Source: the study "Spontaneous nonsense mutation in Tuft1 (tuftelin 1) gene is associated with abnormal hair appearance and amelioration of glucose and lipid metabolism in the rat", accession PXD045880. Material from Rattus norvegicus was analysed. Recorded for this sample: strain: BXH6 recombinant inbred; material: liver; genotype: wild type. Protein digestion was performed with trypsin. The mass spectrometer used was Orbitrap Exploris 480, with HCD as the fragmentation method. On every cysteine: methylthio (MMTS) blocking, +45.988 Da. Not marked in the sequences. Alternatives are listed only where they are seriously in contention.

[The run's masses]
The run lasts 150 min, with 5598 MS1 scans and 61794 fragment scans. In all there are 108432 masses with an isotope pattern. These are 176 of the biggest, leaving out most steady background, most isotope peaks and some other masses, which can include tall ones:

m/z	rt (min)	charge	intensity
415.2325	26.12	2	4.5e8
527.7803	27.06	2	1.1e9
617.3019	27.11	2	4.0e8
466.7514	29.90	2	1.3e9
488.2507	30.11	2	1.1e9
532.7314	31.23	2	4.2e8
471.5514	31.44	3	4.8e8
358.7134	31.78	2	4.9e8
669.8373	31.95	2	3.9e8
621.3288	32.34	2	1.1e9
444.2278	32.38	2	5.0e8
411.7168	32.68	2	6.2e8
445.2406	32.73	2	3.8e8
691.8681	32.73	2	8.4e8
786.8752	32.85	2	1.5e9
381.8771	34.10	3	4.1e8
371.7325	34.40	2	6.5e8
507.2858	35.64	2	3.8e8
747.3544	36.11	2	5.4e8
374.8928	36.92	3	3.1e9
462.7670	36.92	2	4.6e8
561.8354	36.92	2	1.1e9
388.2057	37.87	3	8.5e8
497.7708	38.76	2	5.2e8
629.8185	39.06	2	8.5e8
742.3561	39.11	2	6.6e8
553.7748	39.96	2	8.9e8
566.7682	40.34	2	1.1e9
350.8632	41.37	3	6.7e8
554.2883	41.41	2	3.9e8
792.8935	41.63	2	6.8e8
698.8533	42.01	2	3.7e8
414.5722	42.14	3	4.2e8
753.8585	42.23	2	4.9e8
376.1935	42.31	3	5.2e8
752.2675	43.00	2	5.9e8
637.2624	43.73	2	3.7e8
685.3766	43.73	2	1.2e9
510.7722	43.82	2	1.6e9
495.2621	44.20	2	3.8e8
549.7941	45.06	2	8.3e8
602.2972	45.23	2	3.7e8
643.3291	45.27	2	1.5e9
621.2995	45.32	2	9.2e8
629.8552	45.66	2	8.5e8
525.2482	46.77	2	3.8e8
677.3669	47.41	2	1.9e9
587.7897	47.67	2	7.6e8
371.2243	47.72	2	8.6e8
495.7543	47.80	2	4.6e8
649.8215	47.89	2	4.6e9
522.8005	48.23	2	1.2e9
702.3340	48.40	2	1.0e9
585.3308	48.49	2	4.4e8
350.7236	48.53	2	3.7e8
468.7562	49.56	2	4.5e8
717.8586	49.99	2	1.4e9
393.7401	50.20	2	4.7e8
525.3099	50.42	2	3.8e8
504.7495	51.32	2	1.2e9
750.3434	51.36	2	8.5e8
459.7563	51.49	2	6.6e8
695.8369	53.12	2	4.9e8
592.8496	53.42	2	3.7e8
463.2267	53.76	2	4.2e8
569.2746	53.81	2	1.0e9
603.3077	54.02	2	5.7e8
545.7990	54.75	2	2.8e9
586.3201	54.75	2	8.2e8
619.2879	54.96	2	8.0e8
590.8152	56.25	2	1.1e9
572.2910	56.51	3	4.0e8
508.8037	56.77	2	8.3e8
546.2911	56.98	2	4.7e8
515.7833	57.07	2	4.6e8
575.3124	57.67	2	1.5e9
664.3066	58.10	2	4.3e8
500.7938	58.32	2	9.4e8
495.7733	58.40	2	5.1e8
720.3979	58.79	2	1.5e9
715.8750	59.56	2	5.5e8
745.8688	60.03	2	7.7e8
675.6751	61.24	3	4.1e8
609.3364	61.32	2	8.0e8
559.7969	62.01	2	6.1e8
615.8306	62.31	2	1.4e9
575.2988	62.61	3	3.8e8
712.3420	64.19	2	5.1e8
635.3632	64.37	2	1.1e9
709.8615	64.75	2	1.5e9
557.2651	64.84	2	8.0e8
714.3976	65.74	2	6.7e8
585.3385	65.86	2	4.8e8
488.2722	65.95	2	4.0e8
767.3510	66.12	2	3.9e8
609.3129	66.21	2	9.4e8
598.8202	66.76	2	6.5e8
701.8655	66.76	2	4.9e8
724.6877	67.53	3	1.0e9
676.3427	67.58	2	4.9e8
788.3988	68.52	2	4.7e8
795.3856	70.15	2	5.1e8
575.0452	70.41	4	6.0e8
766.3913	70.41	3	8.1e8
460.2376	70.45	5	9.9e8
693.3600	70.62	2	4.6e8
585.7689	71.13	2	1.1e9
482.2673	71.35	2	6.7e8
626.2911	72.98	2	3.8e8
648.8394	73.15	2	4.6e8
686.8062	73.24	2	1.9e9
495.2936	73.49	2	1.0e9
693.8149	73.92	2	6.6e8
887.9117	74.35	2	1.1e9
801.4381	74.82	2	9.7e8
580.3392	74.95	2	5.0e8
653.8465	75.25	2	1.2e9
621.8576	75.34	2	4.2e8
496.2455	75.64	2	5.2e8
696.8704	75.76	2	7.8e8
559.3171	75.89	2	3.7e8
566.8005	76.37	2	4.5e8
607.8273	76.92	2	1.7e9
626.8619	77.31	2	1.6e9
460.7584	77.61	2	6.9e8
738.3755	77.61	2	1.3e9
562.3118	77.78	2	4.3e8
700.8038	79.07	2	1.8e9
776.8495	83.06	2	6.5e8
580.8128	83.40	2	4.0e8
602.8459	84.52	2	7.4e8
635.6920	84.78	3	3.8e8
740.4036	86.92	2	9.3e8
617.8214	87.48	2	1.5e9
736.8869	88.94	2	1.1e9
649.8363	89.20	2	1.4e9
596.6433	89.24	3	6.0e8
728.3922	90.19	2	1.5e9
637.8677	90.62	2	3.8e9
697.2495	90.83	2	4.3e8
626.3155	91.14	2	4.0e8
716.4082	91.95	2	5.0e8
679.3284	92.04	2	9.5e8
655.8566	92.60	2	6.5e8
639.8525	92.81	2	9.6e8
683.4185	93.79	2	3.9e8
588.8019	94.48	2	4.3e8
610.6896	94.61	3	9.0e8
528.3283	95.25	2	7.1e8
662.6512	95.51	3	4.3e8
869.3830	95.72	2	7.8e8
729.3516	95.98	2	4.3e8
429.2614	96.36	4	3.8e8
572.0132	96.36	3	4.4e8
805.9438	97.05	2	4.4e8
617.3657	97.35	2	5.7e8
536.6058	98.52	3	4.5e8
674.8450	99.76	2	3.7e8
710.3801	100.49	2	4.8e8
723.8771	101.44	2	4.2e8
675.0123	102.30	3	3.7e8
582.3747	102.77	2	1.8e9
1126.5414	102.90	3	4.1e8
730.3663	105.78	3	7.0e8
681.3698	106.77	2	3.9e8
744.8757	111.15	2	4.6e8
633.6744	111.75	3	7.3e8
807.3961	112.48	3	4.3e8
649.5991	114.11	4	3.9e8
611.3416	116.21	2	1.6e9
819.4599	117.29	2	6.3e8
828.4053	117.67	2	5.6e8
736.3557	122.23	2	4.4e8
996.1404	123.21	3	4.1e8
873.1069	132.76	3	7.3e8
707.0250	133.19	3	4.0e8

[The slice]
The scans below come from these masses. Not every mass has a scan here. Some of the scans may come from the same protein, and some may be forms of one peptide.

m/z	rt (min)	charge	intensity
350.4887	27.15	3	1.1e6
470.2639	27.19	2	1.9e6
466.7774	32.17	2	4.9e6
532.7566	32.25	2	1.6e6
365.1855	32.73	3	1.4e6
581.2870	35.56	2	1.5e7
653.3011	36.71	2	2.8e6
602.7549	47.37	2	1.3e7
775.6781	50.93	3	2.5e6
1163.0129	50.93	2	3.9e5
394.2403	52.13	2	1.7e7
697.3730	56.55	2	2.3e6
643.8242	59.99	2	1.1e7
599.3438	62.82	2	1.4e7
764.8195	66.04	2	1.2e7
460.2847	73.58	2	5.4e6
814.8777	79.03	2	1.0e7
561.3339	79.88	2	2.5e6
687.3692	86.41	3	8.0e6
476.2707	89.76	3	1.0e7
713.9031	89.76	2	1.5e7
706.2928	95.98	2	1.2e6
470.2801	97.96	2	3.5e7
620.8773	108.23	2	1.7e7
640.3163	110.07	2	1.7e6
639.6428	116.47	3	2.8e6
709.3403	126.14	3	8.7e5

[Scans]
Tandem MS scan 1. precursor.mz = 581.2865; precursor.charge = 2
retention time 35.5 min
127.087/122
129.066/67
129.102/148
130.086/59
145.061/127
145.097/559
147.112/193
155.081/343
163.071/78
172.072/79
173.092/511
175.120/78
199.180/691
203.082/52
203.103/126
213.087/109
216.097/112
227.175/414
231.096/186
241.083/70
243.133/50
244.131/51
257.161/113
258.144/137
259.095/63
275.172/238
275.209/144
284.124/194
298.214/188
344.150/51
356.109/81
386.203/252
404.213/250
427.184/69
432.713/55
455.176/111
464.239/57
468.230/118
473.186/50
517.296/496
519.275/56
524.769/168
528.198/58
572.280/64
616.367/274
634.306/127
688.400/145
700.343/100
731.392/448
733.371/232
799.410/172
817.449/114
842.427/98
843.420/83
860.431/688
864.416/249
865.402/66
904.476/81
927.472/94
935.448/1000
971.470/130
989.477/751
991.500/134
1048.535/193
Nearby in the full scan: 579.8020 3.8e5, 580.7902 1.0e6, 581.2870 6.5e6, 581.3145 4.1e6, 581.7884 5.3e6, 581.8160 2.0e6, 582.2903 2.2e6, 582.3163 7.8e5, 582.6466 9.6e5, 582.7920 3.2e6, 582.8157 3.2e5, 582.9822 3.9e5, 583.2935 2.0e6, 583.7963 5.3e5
Peak assignments: {"989.477": "y8", "860.431": "y7", "145.097": "a2", "173.092": "b2", "517.296": "y4", "731.392": "y6", "155.081": "b2-H2O", "616.367": "y5", "386.203": "y3-H2O", "404.213": "y3", "275.172": "y2", "284.124": "b3-H2O", "147.112": "y1", "231.096": "int. TE", "129.102": "y1-H2O", "258.144": "y2-NH3", "971.470": "y8-H2O", "203.103": "int. TE-CO", "257.161": "y2-H2O", "213.087": "int. TE-H2O", "842.427": "y7-H2O", "572.280": "precursor-H2O 2+", "130.086": "y1-NH3", "473.186": "int. EEDV", "243.133": "int. LE"}
Candidate: ATEEDVLEQK
Certainty: 0.99

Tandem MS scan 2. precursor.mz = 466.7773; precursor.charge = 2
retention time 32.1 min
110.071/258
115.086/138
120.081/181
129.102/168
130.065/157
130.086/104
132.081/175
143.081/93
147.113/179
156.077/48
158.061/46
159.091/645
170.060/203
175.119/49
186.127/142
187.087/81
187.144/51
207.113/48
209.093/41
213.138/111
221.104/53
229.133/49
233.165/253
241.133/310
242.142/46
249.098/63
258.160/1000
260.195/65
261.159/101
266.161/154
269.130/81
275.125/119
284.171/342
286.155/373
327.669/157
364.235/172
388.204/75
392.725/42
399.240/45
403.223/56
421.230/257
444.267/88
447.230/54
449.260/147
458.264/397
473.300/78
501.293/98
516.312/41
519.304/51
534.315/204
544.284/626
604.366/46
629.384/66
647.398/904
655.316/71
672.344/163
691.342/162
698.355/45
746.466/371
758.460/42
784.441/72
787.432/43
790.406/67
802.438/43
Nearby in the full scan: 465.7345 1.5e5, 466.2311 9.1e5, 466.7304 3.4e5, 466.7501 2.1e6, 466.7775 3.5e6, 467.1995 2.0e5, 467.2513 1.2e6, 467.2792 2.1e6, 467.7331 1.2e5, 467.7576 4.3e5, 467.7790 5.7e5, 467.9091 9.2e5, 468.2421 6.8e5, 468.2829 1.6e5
Peak assignments: {"458.264": "precursor-NH3 2+", "284.171": "y2", "110.071": "immonium H", "421.230": "y3", "534.315": "y4", "147.113": "y1", "129.102": "y1-H2O", "266.161": "y2-H2O", "130.086": "y1-NH3", "403.223": "y3-H2O", "787.432": "y6-NH3"}
Candidate: KNRLHHK
Certainty: 0.90

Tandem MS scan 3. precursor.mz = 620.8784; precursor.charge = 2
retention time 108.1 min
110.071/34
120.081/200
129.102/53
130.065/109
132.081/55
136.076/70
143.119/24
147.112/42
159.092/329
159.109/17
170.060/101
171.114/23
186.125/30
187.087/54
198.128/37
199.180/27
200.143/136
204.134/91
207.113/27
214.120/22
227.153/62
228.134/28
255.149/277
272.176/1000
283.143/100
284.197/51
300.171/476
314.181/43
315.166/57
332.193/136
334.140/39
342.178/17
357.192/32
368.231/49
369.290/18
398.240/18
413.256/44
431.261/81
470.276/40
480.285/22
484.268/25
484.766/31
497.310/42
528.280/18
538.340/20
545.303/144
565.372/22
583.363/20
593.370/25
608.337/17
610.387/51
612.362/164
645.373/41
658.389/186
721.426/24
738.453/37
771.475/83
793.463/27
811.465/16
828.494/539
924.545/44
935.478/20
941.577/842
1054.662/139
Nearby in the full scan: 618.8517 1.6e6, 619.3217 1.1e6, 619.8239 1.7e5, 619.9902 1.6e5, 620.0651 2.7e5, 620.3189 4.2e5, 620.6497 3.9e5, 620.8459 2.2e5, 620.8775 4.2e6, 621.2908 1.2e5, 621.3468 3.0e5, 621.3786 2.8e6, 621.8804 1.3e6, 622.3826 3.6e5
Peak assignments: {"272.176": "a2", "941.577": "y9", "828.494": "y8", "300.171": "b2", "159.092": "immonium W", "658.389": "y6", "612.362": "precursor-NH3 2+", "545.303": "y5", "1054.662": "y10", "332.193": "y3", "204.134": "y2", "771.475": "y7", "431.261": "y4", "315.166": "y3-NH3", "129.102": "y1-H2O", "284.197": "int. LLG", "924.545": "y9-NH3", "413.256": "b3", "314.181": "y3-H2O", "147.112": "y1", "470.276": "b4", "186.125": "y2-H2O", "228.134": "int. LN", "793.463": "b7-NH3", "143.119": "int. LG-CO", "171.114": "int. LG", "214.120": "int. NV", "583.363": "b5", "398.240": "int. GLLN", "528.280": "y5-NH3", "342.178": "int. NVQ", "811.465": "y8-NH3"}
Candidate: WLLGLLNVQGK
Certainty: 0.99

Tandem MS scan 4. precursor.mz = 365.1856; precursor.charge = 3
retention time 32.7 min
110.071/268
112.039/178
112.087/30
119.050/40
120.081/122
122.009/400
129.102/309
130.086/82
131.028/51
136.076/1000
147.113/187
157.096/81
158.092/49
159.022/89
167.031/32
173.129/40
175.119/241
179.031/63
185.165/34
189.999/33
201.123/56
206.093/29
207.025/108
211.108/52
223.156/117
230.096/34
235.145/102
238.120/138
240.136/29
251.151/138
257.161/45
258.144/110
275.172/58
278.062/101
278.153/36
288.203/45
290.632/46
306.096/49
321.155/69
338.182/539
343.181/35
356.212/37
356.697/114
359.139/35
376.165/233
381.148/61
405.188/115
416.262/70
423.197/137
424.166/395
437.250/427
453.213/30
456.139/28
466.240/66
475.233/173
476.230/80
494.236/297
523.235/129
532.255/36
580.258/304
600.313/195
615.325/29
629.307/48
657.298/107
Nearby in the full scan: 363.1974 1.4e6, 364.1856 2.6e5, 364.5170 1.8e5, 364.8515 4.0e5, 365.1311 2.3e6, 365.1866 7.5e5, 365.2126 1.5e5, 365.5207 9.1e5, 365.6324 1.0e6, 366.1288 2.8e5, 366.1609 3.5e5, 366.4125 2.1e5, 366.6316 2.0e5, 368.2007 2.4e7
Peak assignments: {"136.076": "immonium Y", "338.182": "y2", "437.250": "y3", "494.236": "b5", "110.071": "immonium H", "175.119": "y1", "600.313": "y4", "251.151": "b2", "423.197": "b4", "223.156": "a2", "405.188": "b4-H2O", "657.298": "b6", "476.230": "b5-H2O", "321.155": "y2-NH3", "466.240": "a5", "158.092": "y1-NH3", "629.307": "a6", "112.087": "immonium R-NH3"}
Candidate: HIDGAYVYR
Certainty: 0.99

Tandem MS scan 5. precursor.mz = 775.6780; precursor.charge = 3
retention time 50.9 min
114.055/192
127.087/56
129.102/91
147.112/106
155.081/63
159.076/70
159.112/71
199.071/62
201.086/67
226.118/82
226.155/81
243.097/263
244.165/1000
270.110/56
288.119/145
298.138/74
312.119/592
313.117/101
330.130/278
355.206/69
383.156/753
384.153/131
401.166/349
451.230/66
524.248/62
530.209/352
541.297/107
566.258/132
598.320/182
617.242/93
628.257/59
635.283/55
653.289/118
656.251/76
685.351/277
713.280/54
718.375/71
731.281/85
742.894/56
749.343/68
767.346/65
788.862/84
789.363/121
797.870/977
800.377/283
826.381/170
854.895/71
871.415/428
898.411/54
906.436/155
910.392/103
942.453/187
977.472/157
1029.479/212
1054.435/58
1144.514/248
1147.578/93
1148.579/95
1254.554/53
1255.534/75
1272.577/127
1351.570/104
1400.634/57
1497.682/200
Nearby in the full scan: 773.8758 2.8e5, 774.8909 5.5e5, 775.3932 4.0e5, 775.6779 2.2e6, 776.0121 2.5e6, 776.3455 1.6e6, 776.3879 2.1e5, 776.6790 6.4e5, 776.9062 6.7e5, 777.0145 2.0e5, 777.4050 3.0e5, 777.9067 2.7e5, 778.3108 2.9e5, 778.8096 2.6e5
Peak assignments: {"244.165": "y2", "797.870": "y17 2+", "383.156": "b4-H2O", "312.119": "b3-H2O", "871.415": "y9", "530.209": "b5", "401.166": "b4", "800.377": "y8", "330.130": "b3", "685.351": "y7", "243.097": "b2", "1144.514": "y12", "1029.479": "y11", "1497.682": "y16", "114.055": "b1", "942.453": "y10", "598.320": "y6", "826.381": "y18 2+", "288.119": "int. ESA", "566.258": "int. PPGAQD", "1272.577": "y13", "789.363": "y17-NH3 2+", "541.297": "y5", "147.112": "y1", "617.242": "b6", "129.102": "y1-H2O", "731.281": "b8", "788.862": "y17-H2O 2+", "226.118": "int. PGA", "226.155": "y2-H2O", "656.251": "b7-H2O", "1255.534": "y13-NH3", "298.138": "int. PAE", "854.895": "y19 2+", "159.076": "int. SA", "749.343": "y16 2+", "201.086": "int. AE", "451.230": "int. PPGAQ", "155.081": "int. GP", "1400.634": "y15", "127.087": "int. GP-CO", "270.110": "int. ESA-H2O", "898.411": "y20 2+", "713.280": "b8-H2O", "1254.554": "y13-H2O"}
Candidate: (ac)-AESAESGGPPGAQDSAADSGPAEPK
Certainty: 0.99

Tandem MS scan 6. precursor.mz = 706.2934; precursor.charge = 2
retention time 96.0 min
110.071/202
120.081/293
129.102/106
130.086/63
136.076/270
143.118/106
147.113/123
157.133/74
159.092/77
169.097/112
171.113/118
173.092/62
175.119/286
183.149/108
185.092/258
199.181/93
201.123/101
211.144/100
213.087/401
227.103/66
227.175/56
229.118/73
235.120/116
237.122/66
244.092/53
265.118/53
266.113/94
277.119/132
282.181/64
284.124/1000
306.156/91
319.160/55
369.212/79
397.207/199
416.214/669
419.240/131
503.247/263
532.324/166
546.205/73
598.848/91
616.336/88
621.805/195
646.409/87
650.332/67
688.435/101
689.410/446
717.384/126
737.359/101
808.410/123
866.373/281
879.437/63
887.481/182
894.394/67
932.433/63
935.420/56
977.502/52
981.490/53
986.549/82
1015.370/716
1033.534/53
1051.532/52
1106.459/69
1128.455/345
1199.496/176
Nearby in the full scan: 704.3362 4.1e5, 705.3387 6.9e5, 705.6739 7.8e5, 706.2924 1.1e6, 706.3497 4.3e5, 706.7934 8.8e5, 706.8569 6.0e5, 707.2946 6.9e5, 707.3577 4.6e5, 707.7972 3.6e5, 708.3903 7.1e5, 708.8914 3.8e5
Peak assignments: {"284.124": "b3", "1015.370": "y9", "416.214": "y4", "213.087": "b2", "1128.455": "y10", "866.373": "y8", "503.247": "y5", "185.092": "a2", "397.207": "b4", "1199.496": "y11", "717.384": "y7", "147.113": "y1", "169.097": "int. PA", "129.102": "y1-H2O", "201.123": "int. LS", "266.113": "b3-H2O", "616.336": "y6", "369.212": "a4", "546.205": "b5", "282.181": "int. PAL", "130.086": "y1-NH3", "319.160": "y3"}
Candidate: DPALCCTLSPGDK
Certainty: 0.99

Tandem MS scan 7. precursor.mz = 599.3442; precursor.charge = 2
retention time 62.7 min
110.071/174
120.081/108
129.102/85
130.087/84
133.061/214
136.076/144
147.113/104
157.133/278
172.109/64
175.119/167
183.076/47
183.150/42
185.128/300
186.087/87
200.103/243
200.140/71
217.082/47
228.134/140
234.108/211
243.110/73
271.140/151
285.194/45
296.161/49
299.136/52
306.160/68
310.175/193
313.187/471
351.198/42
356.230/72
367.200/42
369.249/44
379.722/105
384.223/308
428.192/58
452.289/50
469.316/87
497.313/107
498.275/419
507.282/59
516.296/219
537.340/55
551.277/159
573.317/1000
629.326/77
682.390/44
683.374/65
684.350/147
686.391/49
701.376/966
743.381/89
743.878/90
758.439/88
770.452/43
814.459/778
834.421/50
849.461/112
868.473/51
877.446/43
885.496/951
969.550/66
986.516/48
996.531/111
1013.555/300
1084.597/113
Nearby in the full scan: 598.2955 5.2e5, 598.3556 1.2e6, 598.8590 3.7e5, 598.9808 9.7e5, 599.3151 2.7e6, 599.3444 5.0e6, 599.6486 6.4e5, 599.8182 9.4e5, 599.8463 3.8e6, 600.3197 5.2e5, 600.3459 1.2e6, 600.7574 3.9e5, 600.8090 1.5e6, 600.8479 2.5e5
Peak assignments: {"573.317": "y5", "701.376": "y6", "885.496": "y8", "814.459": "y7", "313.187": "b3", "384.223": "b4", "1013.555": "y9", "185.128": "b2", "157.133": "a2", "200.103": "int. AQ", "516.296": "y4", "175.119": "y1", "271.140": "int. AQA", "684.350": "y6-NH3", "1084.597": "y10", "996.531": "y9-NH3", "497.313": "b5", "186.087": "int. QG", "469.316": "a5", "356.230": "a4", "306.160": "y2", "172.109": "int. AQ-CO", "507.282": "y9 2+", "868.473": "y8-NH3", "296.161": "b3-NH3", "285.194": "a3", "682.390": "b7", "367.200": "b4-NH3"}
Candidate: LAQALQGPLMR
Certainty: 0.99

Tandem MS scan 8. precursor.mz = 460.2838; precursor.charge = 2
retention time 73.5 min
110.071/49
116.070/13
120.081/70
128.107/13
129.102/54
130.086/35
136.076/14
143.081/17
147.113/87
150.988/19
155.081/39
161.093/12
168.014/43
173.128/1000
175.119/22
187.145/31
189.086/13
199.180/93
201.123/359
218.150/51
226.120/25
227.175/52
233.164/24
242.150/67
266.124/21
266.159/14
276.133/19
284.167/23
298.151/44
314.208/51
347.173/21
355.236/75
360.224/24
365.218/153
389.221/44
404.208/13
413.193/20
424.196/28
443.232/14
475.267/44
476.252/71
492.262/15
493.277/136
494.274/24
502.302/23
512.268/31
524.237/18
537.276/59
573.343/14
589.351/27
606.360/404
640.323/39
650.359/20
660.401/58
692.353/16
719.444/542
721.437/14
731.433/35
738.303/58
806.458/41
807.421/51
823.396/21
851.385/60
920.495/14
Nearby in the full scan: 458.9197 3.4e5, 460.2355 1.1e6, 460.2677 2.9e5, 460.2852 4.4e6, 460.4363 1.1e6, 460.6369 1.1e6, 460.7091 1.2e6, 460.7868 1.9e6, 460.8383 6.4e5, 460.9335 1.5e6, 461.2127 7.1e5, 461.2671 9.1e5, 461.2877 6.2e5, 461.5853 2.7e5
Peak assignments: {"173.128": "a2", "719.444": "y6", "606.360": "y5", "201.123": "b2", "365.218": "y3", "493.277": "y4", "199.180": "int. LI-CO", "147.113": "y1", "355.236": "int. ILQ", "476.252": "y4-NH3", "120.081": "immonium F", "242.150": "int. LQ", "129.102": "y1-H2O", "227.175": "int. LI", "314.208": "b3", "218.150": "y2", "475.267": "y4-H2O", "389.221": "int. LQF", "130.086": "y1-NH3", "360.224": "y6 2+", "502.302": "int. ILQF", "347.173": "int. QFA", "276.133": "int. QF"}
Candidate: SLILQFAK
Certainty: 0.99
Likely interfering peptide: HNTALLAATDLLK [z=3] - b4 424.196, b5 537.276, y5 589.351, b6 650.359, y7 731.433

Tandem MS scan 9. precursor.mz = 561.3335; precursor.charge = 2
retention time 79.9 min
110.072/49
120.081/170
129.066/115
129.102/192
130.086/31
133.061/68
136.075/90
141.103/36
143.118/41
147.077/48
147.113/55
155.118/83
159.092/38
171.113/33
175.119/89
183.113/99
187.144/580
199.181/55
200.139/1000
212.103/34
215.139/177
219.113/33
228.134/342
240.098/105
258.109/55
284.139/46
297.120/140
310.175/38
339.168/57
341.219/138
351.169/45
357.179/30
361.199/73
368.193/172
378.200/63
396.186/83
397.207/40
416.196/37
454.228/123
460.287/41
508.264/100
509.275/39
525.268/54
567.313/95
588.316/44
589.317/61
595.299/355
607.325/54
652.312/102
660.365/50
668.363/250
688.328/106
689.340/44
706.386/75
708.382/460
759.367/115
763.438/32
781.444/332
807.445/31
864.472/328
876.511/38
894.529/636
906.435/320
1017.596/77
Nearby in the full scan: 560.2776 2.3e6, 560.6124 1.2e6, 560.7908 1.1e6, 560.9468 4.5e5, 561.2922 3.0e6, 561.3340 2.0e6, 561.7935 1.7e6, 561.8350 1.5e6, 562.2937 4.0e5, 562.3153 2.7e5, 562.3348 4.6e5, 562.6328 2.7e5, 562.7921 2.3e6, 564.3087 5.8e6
Peak assignments: {"200.139": "a2", "894.529": "y8", "228.134": "b2", "781.444": "y7", "668.363": "y6", "129.102": "y1-H2O", "341.219": "b3", "454.228": "y4", "567.313": "y5", "136.075": "immonium Y", "147.113": "y1", "397.207": "y3", "876.511": "y8-H2O", "310.175": "y2", "763.438": "y7-H2O", "130.086": "y1-NH3"}
Candidate: NILLTIGSYK
Certainty: 0.99

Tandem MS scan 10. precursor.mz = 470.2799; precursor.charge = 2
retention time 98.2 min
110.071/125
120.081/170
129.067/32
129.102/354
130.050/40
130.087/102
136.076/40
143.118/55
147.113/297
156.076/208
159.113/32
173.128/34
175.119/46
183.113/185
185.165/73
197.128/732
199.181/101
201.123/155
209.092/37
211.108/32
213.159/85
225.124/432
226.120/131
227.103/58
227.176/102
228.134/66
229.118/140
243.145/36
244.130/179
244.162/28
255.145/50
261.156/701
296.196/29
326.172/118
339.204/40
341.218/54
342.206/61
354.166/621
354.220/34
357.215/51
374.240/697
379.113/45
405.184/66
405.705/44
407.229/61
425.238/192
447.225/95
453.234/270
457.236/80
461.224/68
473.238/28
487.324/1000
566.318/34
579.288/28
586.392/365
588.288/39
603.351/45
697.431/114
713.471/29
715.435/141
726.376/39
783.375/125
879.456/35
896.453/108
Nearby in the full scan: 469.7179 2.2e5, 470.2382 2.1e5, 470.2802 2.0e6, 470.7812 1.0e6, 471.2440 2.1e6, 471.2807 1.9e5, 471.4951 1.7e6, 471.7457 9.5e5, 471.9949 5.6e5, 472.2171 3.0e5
Peak assignments: {"487.324": "y4", "197.128": "a2", "261.156": "y2", "374.240": "y3", "354.166": "b3", "225.124": "b2", "586.392": "y5", "129.102": "y1-H2O", "147.113": "y1", "453.234": "b4", "425.238": "a4", "244.130": "y2-NH3", "201.123": "int. EV-CO", "715.435": "y6", "229.118": "int. EV", "326.172": "a3", "697.431": "y6-H2O", "130.087": "y1-NH3", "227.176": "int. IL", "199.181": "int. IL-CO", "213.159": "int. VI", "185.165": "int. VI-CO", "228.134": "int. LN", "341.218": "int. ILN", "357.215": "y3-NH3", "243.145": "y2-H2O", "566.318": "b5", "211.108": "int. EV-H2O", "244.162": "y4 2+"}
Candidate: (pyro)-QLEVILNK
Certainty: 0.98

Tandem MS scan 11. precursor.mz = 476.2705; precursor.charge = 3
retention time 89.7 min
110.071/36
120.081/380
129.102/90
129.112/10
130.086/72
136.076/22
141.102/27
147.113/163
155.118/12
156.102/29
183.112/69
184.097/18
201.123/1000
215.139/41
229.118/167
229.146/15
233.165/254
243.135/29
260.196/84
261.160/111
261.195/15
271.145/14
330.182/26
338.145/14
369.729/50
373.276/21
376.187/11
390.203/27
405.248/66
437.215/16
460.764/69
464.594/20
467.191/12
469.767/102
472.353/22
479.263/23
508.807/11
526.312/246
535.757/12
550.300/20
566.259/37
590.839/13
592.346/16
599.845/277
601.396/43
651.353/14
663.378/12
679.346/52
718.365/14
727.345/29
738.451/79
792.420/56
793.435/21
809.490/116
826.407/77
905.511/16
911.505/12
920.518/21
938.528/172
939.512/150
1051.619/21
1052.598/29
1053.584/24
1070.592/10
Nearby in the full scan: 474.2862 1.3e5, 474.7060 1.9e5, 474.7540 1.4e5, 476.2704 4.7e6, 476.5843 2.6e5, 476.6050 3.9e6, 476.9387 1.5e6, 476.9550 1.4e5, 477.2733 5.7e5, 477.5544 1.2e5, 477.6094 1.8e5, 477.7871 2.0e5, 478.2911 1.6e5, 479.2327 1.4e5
Peak assignments: {"201.123": "a2", "120.081": "immonium F", "599.845": "y10 2+", "233.165": "int. LF-CO", "526.312": "y9 2+", "938.528": "y8", "229.118": "b2", "147.113": "y1", "809.490": "y7", "261.160": "int. LF", "469.767": "y8 2+", "129.102": "y1-H2O", "260.196": "y2", "738.451": "y6", "826.407": "b7", "130.086": "y1-NH3", "460.764": "y8-H2O 2+", "405.248": "y7 2+", "369.729": "y6 2+", "601.396": "y5", "215.139": "int. LE-CO", "110.071": "immonium H", "243.135": "int. LE", "390.203": "int. FLE", "479.263": "int. HEVI", "472.353": "y4", "373.276": "y3", "1051.619": "y9", "920.518": "y8-H2O", "437.215": "int. AHEV", "338.145": "int. EAH", "590.839": "y10-H2O 2+", "467.191": "int. EAHE", "376.187": "b3"}
Candidate: DLFLEAHEVILK
Certainty: 0.99

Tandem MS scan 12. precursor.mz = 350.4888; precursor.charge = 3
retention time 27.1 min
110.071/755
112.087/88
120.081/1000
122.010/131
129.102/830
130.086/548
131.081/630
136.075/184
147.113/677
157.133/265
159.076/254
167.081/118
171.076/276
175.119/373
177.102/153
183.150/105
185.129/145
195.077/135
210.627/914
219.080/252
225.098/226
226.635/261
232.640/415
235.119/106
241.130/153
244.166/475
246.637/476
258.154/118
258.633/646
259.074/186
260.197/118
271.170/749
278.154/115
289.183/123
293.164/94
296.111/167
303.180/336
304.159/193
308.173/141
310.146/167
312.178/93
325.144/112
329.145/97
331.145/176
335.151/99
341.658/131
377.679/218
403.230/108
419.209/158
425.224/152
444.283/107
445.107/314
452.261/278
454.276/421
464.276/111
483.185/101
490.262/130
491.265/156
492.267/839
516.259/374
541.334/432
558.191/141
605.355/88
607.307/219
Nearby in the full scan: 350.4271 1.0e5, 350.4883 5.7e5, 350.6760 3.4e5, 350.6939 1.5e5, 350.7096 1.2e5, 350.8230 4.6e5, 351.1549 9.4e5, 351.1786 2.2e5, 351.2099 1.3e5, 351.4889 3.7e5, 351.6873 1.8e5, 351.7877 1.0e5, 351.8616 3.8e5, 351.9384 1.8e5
Peak assignments: {"492.267": "b4", "129.102": "y1-H2O", "110.071": "immonium H", "147.113": "y1", "130.086": "y1-NH3", "246.637": "b4 2+", "303.180": "b5 2+", "445.107": "y3", "377.679": "b6 2+", "296.111": "y2", "241.130": "b2-NH3", "558.191": "y4", "258.154": "b2", "464.276": "a4", "605.355": "b5", "112.087": "immonium R-NH3"}
Candidate: TRPHLCCK
Certainty: 0.99

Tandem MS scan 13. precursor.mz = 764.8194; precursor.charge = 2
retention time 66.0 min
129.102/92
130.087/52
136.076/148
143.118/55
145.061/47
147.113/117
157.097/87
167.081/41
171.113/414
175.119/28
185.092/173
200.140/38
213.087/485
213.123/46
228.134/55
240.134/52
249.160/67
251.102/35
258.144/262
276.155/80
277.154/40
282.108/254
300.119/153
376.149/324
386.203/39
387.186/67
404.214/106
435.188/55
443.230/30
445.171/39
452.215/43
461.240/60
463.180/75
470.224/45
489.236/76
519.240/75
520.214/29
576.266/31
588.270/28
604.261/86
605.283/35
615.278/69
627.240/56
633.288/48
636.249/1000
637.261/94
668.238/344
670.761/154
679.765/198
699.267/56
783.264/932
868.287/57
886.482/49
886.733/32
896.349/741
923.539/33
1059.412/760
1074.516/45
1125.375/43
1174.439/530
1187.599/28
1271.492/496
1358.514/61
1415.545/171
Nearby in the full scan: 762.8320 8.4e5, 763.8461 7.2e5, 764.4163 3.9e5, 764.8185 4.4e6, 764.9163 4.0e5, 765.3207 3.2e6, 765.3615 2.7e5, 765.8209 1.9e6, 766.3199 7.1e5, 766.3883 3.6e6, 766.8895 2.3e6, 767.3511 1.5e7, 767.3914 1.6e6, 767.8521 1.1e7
Peak assignments: {"636.249": "y10 2+", "783.264": "y6", "1059.412": "y8", "896.349": "y7", "1174.439": "y9", "1271.492": "y10", "213.087": "int. PD", "171.113": "b2", "668.238": "y5", "376.149": "int. PDY", "258.144": "b3", "282.108": "int. SPD-H2O", "679.765": "y11 2+", "185.092": "int. SP", "1415.545": "y12", "670.761": "y11-H2O 2+", "300.119": "int. SPD", "136.076": "immonium Y", "147.113": "y1", "404.214": "y3", "129.102": "y1-H2O", "157.097": "int. SP-CO", "604.261": "int. PDYID", "276.155": "y2", "489.236": "int. PDYI", "519.240": "y4", "463.180": "int. SPDY", "615.278": "b6-H2O", "249.160": "int. YI-CO", "387.186": "y3-NH3", "1358.514": "y11", "699.267": "y12-H2O 2+", "627.240": "y10-H2O 2+", "143.118": "a2", "130.087": "y1-NH3", "240.134": "b3-H2O", "633.288": "b6", "145.061": "int. GS", "470.224": "b5", "452.215": "b5-H2O", "167.081": "int. SP-H2O", "277.154": "int. YI", "386.203": "y3-H2O"}
Candidate: LGSPDYIDCDQEK
Certainty: 0.99

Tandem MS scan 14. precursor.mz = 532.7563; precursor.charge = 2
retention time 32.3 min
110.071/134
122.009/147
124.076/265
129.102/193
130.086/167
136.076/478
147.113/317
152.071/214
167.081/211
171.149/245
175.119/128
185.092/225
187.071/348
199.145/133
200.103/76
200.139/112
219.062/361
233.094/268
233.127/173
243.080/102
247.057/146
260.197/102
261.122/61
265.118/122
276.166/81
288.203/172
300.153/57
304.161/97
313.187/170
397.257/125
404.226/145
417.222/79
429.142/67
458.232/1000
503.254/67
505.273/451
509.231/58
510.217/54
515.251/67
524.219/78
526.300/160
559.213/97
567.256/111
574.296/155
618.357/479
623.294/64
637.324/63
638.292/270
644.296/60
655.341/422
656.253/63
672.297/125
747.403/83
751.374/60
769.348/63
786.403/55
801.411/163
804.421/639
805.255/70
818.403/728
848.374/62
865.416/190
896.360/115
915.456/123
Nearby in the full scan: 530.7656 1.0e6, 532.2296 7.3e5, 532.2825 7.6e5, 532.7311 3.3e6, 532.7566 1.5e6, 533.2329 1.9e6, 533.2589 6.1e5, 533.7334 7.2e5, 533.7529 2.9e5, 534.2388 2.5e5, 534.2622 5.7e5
Peak assignments: {"804.421": "y7", "618.357": "y5", "505.273": "y4", "233.094": "a2", "404.226": "y3", "175.119": "y1", "243.080": "b2-H2O", "747.403": "y6", "276.166": "y2", "429.142": "b4-H2O", "300.153": "int. GEL", "786.403": "y7-H2O"}
Candidate: EMGELTQTR
Certainty: 0.99
Likely interfering peptide: CPYEEHIK [z=2] - y1 147.113, b2 247.057, y2 260.197, y3 397.257, y4 526.300, y5 655.341, y6 818.403, y7 915.456

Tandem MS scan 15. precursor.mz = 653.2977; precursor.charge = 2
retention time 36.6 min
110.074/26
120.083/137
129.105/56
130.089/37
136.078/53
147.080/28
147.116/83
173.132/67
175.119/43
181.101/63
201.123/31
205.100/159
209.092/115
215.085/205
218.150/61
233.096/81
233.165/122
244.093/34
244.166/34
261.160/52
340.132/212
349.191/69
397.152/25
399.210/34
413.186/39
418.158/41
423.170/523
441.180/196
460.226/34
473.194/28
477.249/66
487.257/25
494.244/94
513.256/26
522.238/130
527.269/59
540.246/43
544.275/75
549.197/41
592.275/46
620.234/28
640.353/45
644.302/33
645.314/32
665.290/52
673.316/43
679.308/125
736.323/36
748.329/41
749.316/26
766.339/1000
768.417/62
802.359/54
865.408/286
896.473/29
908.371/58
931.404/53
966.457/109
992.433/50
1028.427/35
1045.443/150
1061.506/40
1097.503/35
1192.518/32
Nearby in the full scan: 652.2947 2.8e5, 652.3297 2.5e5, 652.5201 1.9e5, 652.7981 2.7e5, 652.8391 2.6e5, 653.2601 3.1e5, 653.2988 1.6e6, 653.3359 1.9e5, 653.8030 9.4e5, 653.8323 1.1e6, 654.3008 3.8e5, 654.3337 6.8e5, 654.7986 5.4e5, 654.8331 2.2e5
Peak assignments: {"1045.443": "y9", "120.083": "immonium F", "233.165": "a2", "544.275": "y5", "802.359": "y7", "931.404": "y8", "261.160": "b2", "673.316": "y6", "130.089": "y1-NH3", "1028.427": "y9-NH3", "644.302": "precursor-H2O 2+", "1192.518": "y10", "487.257": "y4"}
Candidate: LFNEEEGPNEK
Certainty: 0.90

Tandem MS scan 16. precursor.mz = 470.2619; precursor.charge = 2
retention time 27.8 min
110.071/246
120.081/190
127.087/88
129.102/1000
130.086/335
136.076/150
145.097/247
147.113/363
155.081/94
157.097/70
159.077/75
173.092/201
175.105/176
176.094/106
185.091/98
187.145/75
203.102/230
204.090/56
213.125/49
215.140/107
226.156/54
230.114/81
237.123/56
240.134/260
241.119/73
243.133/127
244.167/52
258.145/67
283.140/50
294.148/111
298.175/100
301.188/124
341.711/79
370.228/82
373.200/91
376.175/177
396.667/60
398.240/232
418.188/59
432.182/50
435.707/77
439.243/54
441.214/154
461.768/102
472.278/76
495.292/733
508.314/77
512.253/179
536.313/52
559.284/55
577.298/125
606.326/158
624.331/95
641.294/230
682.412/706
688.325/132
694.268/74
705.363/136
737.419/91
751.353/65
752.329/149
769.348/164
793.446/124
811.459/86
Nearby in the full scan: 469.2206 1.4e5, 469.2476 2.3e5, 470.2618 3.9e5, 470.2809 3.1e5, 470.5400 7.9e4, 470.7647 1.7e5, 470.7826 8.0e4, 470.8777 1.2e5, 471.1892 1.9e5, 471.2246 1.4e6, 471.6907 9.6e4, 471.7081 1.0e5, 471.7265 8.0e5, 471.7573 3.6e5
Peak assignments: {"129.102": "y1-H2O", "495.292": "y5", "147.113": "y1", "130.086": "y1-NH3", "398.240": "y4", "203.102": "b2", "175.105": "a2", "606.326": "y6-H2O", "301.188": "y3", "298.175": "b3-H2O", "185.091": "b2-H2O", "624.331": "y6", "737.419": "y7"}
Candidate: TTIEPPPGK
Certainty: 0.99

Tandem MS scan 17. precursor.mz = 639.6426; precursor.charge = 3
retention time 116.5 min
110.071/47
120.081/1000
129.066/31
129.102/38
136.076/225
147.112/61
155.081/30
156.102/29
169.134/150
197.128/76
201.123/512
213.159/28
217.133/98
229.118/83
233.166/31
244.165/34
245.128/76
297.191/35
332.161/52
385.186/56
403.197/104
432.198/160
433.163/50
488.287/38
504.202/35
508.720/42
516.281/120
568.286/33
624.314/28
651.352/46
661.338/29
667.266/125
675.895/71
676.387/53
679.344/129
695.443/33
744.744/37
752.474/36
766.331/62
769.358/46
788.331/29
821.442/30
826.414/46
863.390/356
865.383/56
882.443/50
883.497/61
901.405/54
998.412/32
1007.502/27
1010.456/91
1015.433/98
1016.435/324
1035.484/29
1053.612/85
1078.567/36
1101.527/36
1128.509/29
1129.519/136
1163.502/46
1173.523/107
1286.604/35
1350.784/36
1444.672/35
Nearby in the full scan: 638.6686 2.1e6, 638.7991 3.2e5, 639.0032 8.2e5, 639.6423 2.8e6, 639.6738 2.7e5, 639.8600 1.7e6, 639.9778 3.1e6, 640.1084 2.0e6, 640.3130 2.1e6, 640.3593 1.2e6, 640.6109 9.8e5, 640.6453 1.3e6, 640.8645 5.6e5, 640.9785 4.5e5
Peak assignments: {"120.081": "immonium F", "201.123": "a2", "863.390": "y7", "136.076": "immonium Y", "432.198": "y7 2+", "169.134": "int. PV-CO", "679.344": "int. PFSAIY", "667.266": "y5", "516.281": "int. PFSAI", "1173.523": "y9", "403.197": "int. PFSA", "217.133": "int. PF-CO", "1010.456": "y8", "229.118": "b2", "197.128": "int. PV", "245.128": "int. PF", "766.331": "y6", "147.112": "y1", "332.161": "int. PFS", "433.163": "y3", "110.071": "immonium H", "129.102": "y1-H2O", "1444.672": "y12", "504.202": "y4", "1286.604": "y10", "568.286": "int. PVYAH"}
Candidate: DIPFSAIYFPVYAHCK
Certainty: 0.99

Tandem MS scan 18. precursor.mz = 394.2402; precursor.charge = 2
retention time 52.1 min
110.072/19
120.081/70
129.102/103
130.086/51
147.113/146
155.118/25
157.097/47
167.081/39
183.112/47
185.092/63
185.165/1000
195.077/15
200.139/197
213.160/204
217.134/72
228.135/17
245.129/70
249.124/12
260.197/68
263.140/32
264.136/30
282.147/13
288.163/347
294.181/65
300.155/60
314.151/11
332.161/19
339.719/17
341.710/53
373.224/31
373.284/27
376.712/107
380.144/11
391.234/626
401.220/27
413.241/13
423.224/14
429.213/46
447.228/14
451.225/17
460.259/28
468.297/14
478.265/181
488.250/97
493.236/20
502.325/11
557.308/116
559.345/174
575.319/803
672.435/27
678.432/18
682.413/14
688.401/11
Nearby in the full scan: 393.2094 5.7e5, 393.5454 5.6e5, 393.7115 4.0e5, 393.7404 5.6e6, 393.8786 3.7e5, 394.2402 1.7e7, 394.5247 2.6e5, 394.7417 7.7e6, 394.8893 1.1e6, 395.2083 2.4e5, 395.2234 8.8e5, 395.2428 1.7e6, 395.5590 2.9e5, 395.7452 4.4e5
Peak assignments: {"185.165": "a2", "575.319": "y5", "391.234": "y3", "288.163": "y5 2+", "213.160": "b2", "478.265": "y4", "147.113": "y1", "557.308": "y5-H2O", "129.102": "y1-H2O", "217.134": "int. PF-CO", "245.129": "int. PF", "120.081": "immonium F", "294.181": "y2", "185.092": "int. PS", "130.086": "y1-NH3", "157.097": "int. PS-CO", "429.213": "int. PSPF", "167.081": "int. PS-H2O", "373.224": "y3-H2O", "264.136": "int. PSP-H2O", "460.259": "y4-H2O", "332.161": "int. SPF", "282.147": "int. PSP", "688.401": "y6", "314.151": "int. SPF-H2O"}
Candidate: VIPSPFK
Certainty: 0.95

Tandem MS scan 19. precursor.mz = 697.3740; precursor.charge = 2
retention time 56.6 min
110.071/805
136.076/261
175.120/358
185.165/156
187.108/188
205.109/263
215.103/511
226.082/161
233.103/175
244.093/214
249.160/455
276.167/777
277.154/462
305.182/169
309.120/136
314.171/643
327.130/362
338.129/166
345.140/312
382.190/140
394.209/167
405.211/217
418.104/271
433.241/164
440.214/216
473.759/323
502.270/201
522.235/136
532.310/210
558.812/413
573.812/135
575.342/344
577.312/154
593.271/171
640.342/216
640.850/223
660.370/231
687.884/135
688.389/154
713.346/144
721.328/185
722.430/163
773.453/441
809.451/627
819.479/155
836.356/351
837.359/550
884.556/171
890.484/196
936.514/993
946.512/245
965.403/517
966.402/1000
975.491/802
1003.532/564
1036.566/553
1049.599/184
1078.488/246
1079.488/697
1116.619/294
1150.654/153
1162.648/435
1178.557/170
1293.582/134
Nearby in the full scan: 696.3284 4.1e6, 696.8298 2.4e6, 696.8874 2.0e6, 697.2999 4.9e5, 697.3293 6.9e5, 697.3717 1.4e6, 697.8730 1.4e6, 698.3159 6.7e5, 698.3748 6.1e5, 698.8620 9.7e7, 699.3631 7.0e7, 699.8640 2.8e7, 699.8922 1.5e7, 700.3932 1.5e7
Peak assignments: {"936.514": "y8", "773.453": "y7", "327.130": "b3-H2O", "345.140": "b3", "136.076": "immonium Y", "660.370": "y6", "405.211": "int. YLQ", "440.214": "b4-H2O", "244.093": "b2", "532.310": "y5", "187.108": "y2-NH3", "1049.599": "y9", "305.182": "y3", "433.241": "y4", "226.082": "b2-H2O", "1150.654": "y10"}
Candidate: ENTIYLQVQTGK
Certainty: 0.99
Likely interfering peptide: LYLGHSYVTAIR [z=2] - y1 175.120, b2 277.154, y7 809.451, y8 946.512, y9 1003.532, y10 1116.619

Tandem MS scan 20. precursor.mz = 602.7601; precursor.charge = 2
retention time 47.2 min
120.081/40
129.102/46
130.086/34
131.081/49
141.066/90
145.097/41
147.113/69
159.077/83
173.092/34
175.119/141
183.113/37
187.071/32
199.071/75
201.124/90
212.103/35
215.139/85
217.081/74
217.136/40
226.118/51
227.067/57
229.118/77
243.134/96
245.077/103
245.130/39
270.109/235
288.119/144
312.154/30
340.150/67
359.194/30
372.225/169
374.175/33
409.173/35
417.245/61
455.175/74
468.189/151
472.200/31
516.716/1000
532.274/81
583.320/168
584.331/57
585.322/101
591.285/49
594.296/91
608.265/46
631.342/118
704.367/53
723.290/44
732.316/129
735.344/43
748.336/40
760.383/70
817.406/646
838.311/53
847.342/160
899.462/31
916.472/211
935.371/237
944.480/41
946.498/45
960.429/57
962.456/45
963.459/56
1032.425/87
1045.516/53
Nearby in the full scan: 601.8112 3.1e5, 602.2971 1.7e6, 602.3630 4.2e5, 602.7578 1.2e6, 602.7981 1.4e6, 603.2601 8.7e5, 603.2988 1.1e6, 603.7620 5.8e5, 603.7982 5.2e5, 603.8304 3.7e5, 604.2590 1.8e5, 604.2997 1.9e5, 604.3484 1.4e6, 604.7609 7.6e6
Peak assignments: {"372.225": "y3", "583.320": "y5", "847.342": "y7", "732.316": "y6", "245.077": "b2", "455.175": "b4-H2O", "217.081": "a2", "147.113": "y1", "340.150": "b3-H2O", "227.067": "b2-H2O", "960.429": "y8", "129.102": "y1-H2O", "130.086": "y1-NH3", "472.200": "y8-NH3 2+"}
Candidate: EDLDCPNPQK
Certainty: 0.90
Likely interfering peptide: ASEVGEVDLER [z=2] - b2 159.077, y1 175.119, b3 288.119, y3 417.245, y4 532.274, y5 631.342, y6 760.383, y7 817.406, y8 916.472, y9 1045.516

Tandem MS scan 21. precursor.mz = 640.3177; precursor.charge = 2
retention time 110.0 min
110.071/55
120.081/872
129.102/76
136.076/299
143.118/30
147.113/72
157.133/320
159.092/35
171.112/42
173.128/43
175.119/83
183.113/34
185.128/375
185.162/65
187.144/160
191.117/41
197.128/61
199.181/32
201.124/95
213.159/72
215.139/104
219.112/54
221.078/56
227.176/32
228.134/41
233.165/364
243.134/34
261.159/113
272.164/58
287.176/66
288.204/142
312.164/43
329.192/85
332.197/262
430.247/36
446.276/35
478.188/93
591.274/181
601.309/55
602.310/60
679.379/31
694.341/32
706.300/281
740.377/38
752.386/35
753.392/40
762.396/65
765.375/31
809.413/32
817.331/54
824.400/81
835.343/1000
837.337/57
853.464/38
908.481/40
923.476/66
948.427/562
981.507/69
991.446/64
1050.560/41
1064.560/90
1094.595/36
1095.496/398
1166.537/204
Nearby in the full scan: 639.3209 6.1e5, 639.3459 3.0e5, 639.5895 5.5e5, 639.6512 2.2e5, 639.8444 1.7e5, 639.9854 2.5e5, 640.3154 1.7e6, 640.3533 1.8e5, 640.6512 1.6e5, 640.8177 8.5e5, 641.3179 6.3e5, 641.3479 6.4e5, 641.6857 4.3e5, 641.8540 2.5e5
Peak assignments: {"835.343": "y7", "120.081": "immonium F", "948.427": "y8", "1095.496": "y9", "185.128": "b2", "233.165": "int. FI-CO", "157.133": "a2", "706.300": "y6", "332.197": "b3", "1166.537": "y10", "591.274": "y5", "261.159": "int. FI", "215.139": "int. IE-CO", "478.188": "y4", "329.192": "y3", "175.119": "y1", "219.112": "int. AF", "817.331": "y7-H2O", "312.164": "y3-NH3", "191.117": "int. AF-CO", "243.134": "int. IE"}
Candidate: LAFIEDLCGPR
Certainty: 0.99

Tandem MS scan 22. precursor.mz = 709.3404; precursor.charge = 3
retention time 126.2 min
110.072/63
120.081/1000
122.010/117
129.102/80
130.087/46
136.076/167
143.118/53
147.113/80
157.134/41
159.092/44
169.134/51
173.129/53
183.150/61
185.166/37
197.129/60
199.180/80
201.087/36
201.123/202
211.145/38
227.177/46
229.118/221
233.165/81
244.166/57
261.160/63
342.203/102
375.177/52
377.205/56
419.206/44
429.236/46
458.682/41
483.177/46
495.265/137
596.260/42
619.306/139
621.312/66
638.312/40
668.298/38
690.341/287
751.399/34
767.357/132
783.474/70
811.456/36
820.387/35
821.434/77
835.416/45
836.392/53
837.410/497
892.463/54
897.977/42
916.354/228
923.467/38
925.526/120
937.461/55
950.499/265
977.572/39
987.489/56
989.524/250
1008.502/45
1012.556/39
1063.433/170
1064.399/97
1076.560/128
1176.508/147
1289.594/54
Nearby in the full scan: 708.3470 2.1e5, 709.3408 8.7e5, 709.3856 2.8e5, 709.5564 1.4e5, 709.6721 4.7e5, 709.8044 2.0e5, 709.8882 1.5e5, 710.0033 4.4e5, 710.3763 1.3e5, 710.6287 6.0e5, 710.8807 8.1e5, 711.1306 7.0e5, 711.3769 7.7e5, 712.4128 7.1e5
Peak assignments: {"120.081": "immonium F", "837.410": "y7", "690.341": "y6", "950.499": "y8", "916.354": "b8", "1063.433": "b9", "1176.508": "b10", "619.306": "y5", "767.357": "b7", "233.165": "int. FL-CO", "129.102": "y1-H2O", "147.113": "y1", "199.180": "int. LL-CO", "261.160": "int. FL", "197.129": "b2", "377.205": "y3", "1289.594": "b11", "169.134": "a2", "130.087": "y1-NH3", "227.177": "int. LL", "419.206": "y7 2+", "820.387": "y7-NH3"}
Candidate: VPEDPTQCFLLFANQTEK
Certainty: 0.99

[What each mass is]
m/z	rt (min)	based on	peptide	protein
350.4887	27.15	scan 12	TRPHLCCK	Ecm1
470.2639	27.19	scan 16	TTIEPPPGK	Eml4
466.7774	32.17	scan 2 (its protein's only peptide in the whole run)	KNRLHHK	Marchf8 (rests on one peptide)
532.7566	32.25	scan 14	EMGELTQTR	Pfkfb1
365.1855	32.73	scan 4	HIDGAYVYR	Akr1d1
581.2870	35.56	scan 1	ATEEDVLEQK	Antithrombin-III (A6ID68)
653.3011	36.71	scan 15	LFNEEEGPNEK	Htatsf1
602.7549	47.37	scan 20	EDLDCPNPQK	Col1a1
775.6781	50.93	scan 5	(ac)-AESAESGGPPGAQDSAADSGPAEPK	Ubqln1
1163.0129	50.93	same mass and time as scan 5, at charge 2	(ac)-AESAESGGPPGAQDSAADSGPAEPK	Ubqln1
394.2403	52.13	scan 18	VIPSPFK	Shmt2
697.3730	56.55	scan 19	ENTIYLQVQTGK	Slc22a1
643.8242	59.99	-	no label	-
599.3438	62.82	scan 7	LAQALQGPLMR	Mlycd
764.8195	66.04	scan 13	LGSPDYIDCDQEK	Pfkfb1
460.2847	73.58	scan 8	SLILQFAK	Pfkfb1
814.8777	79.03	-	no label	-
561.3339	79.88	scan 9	NILLTIGSYK	Cad
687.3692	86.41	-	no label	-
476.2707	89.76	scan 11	DLFLEAHEVILK	Gstt1
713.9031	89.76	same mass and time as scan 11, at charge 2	DLFLEAHEVILK	Gstt1
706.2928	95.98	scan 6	DPALCCTLSPGDK	Ecm1
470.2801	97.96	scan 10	(pyro)-QLEVILNK	Akr1d1
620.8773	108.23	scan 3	WLLGLLNVQGK	Mlycd
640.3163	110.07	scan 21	LAFIEDLCGPR	Ecm1
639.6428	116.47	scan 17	DIPFSAIYFPVYAHCK	Slc25a12
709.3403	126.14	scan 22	VPEDPTQCFLLFANQTEK	Cyb5r1

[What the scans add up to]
- Scans 3 and 7: 2 peptides of Malonyl-CoA decarboxylase, mitochondrial (Mlycd, Q920F5). These scans cover residues 336-346 and 389-399 of its 492 residues.
- Scans 4 and 10: 2 peptides of Aldo-keto reductase family 1 member D1 (Akr1d1, P31210). These scans cover residues 50-58 and 174-181 of its 326 residues.
- Scans 6, 12 and 21: 3 peptides of Extracellular matrix protein 1 (Ecm1, Q62894). These scans cover residues 275-282, 488-498 and 504-516 of its 562 residues.
- Scans 8, 13 and 14: 3 peptides of 6-phosphofructo-2-kinase/fructose-2,6-bisphosphatase 1 (Pfkfb1, P07953). These scans cover residues 4-12, 141-148 and 176-188 of its 471 residues.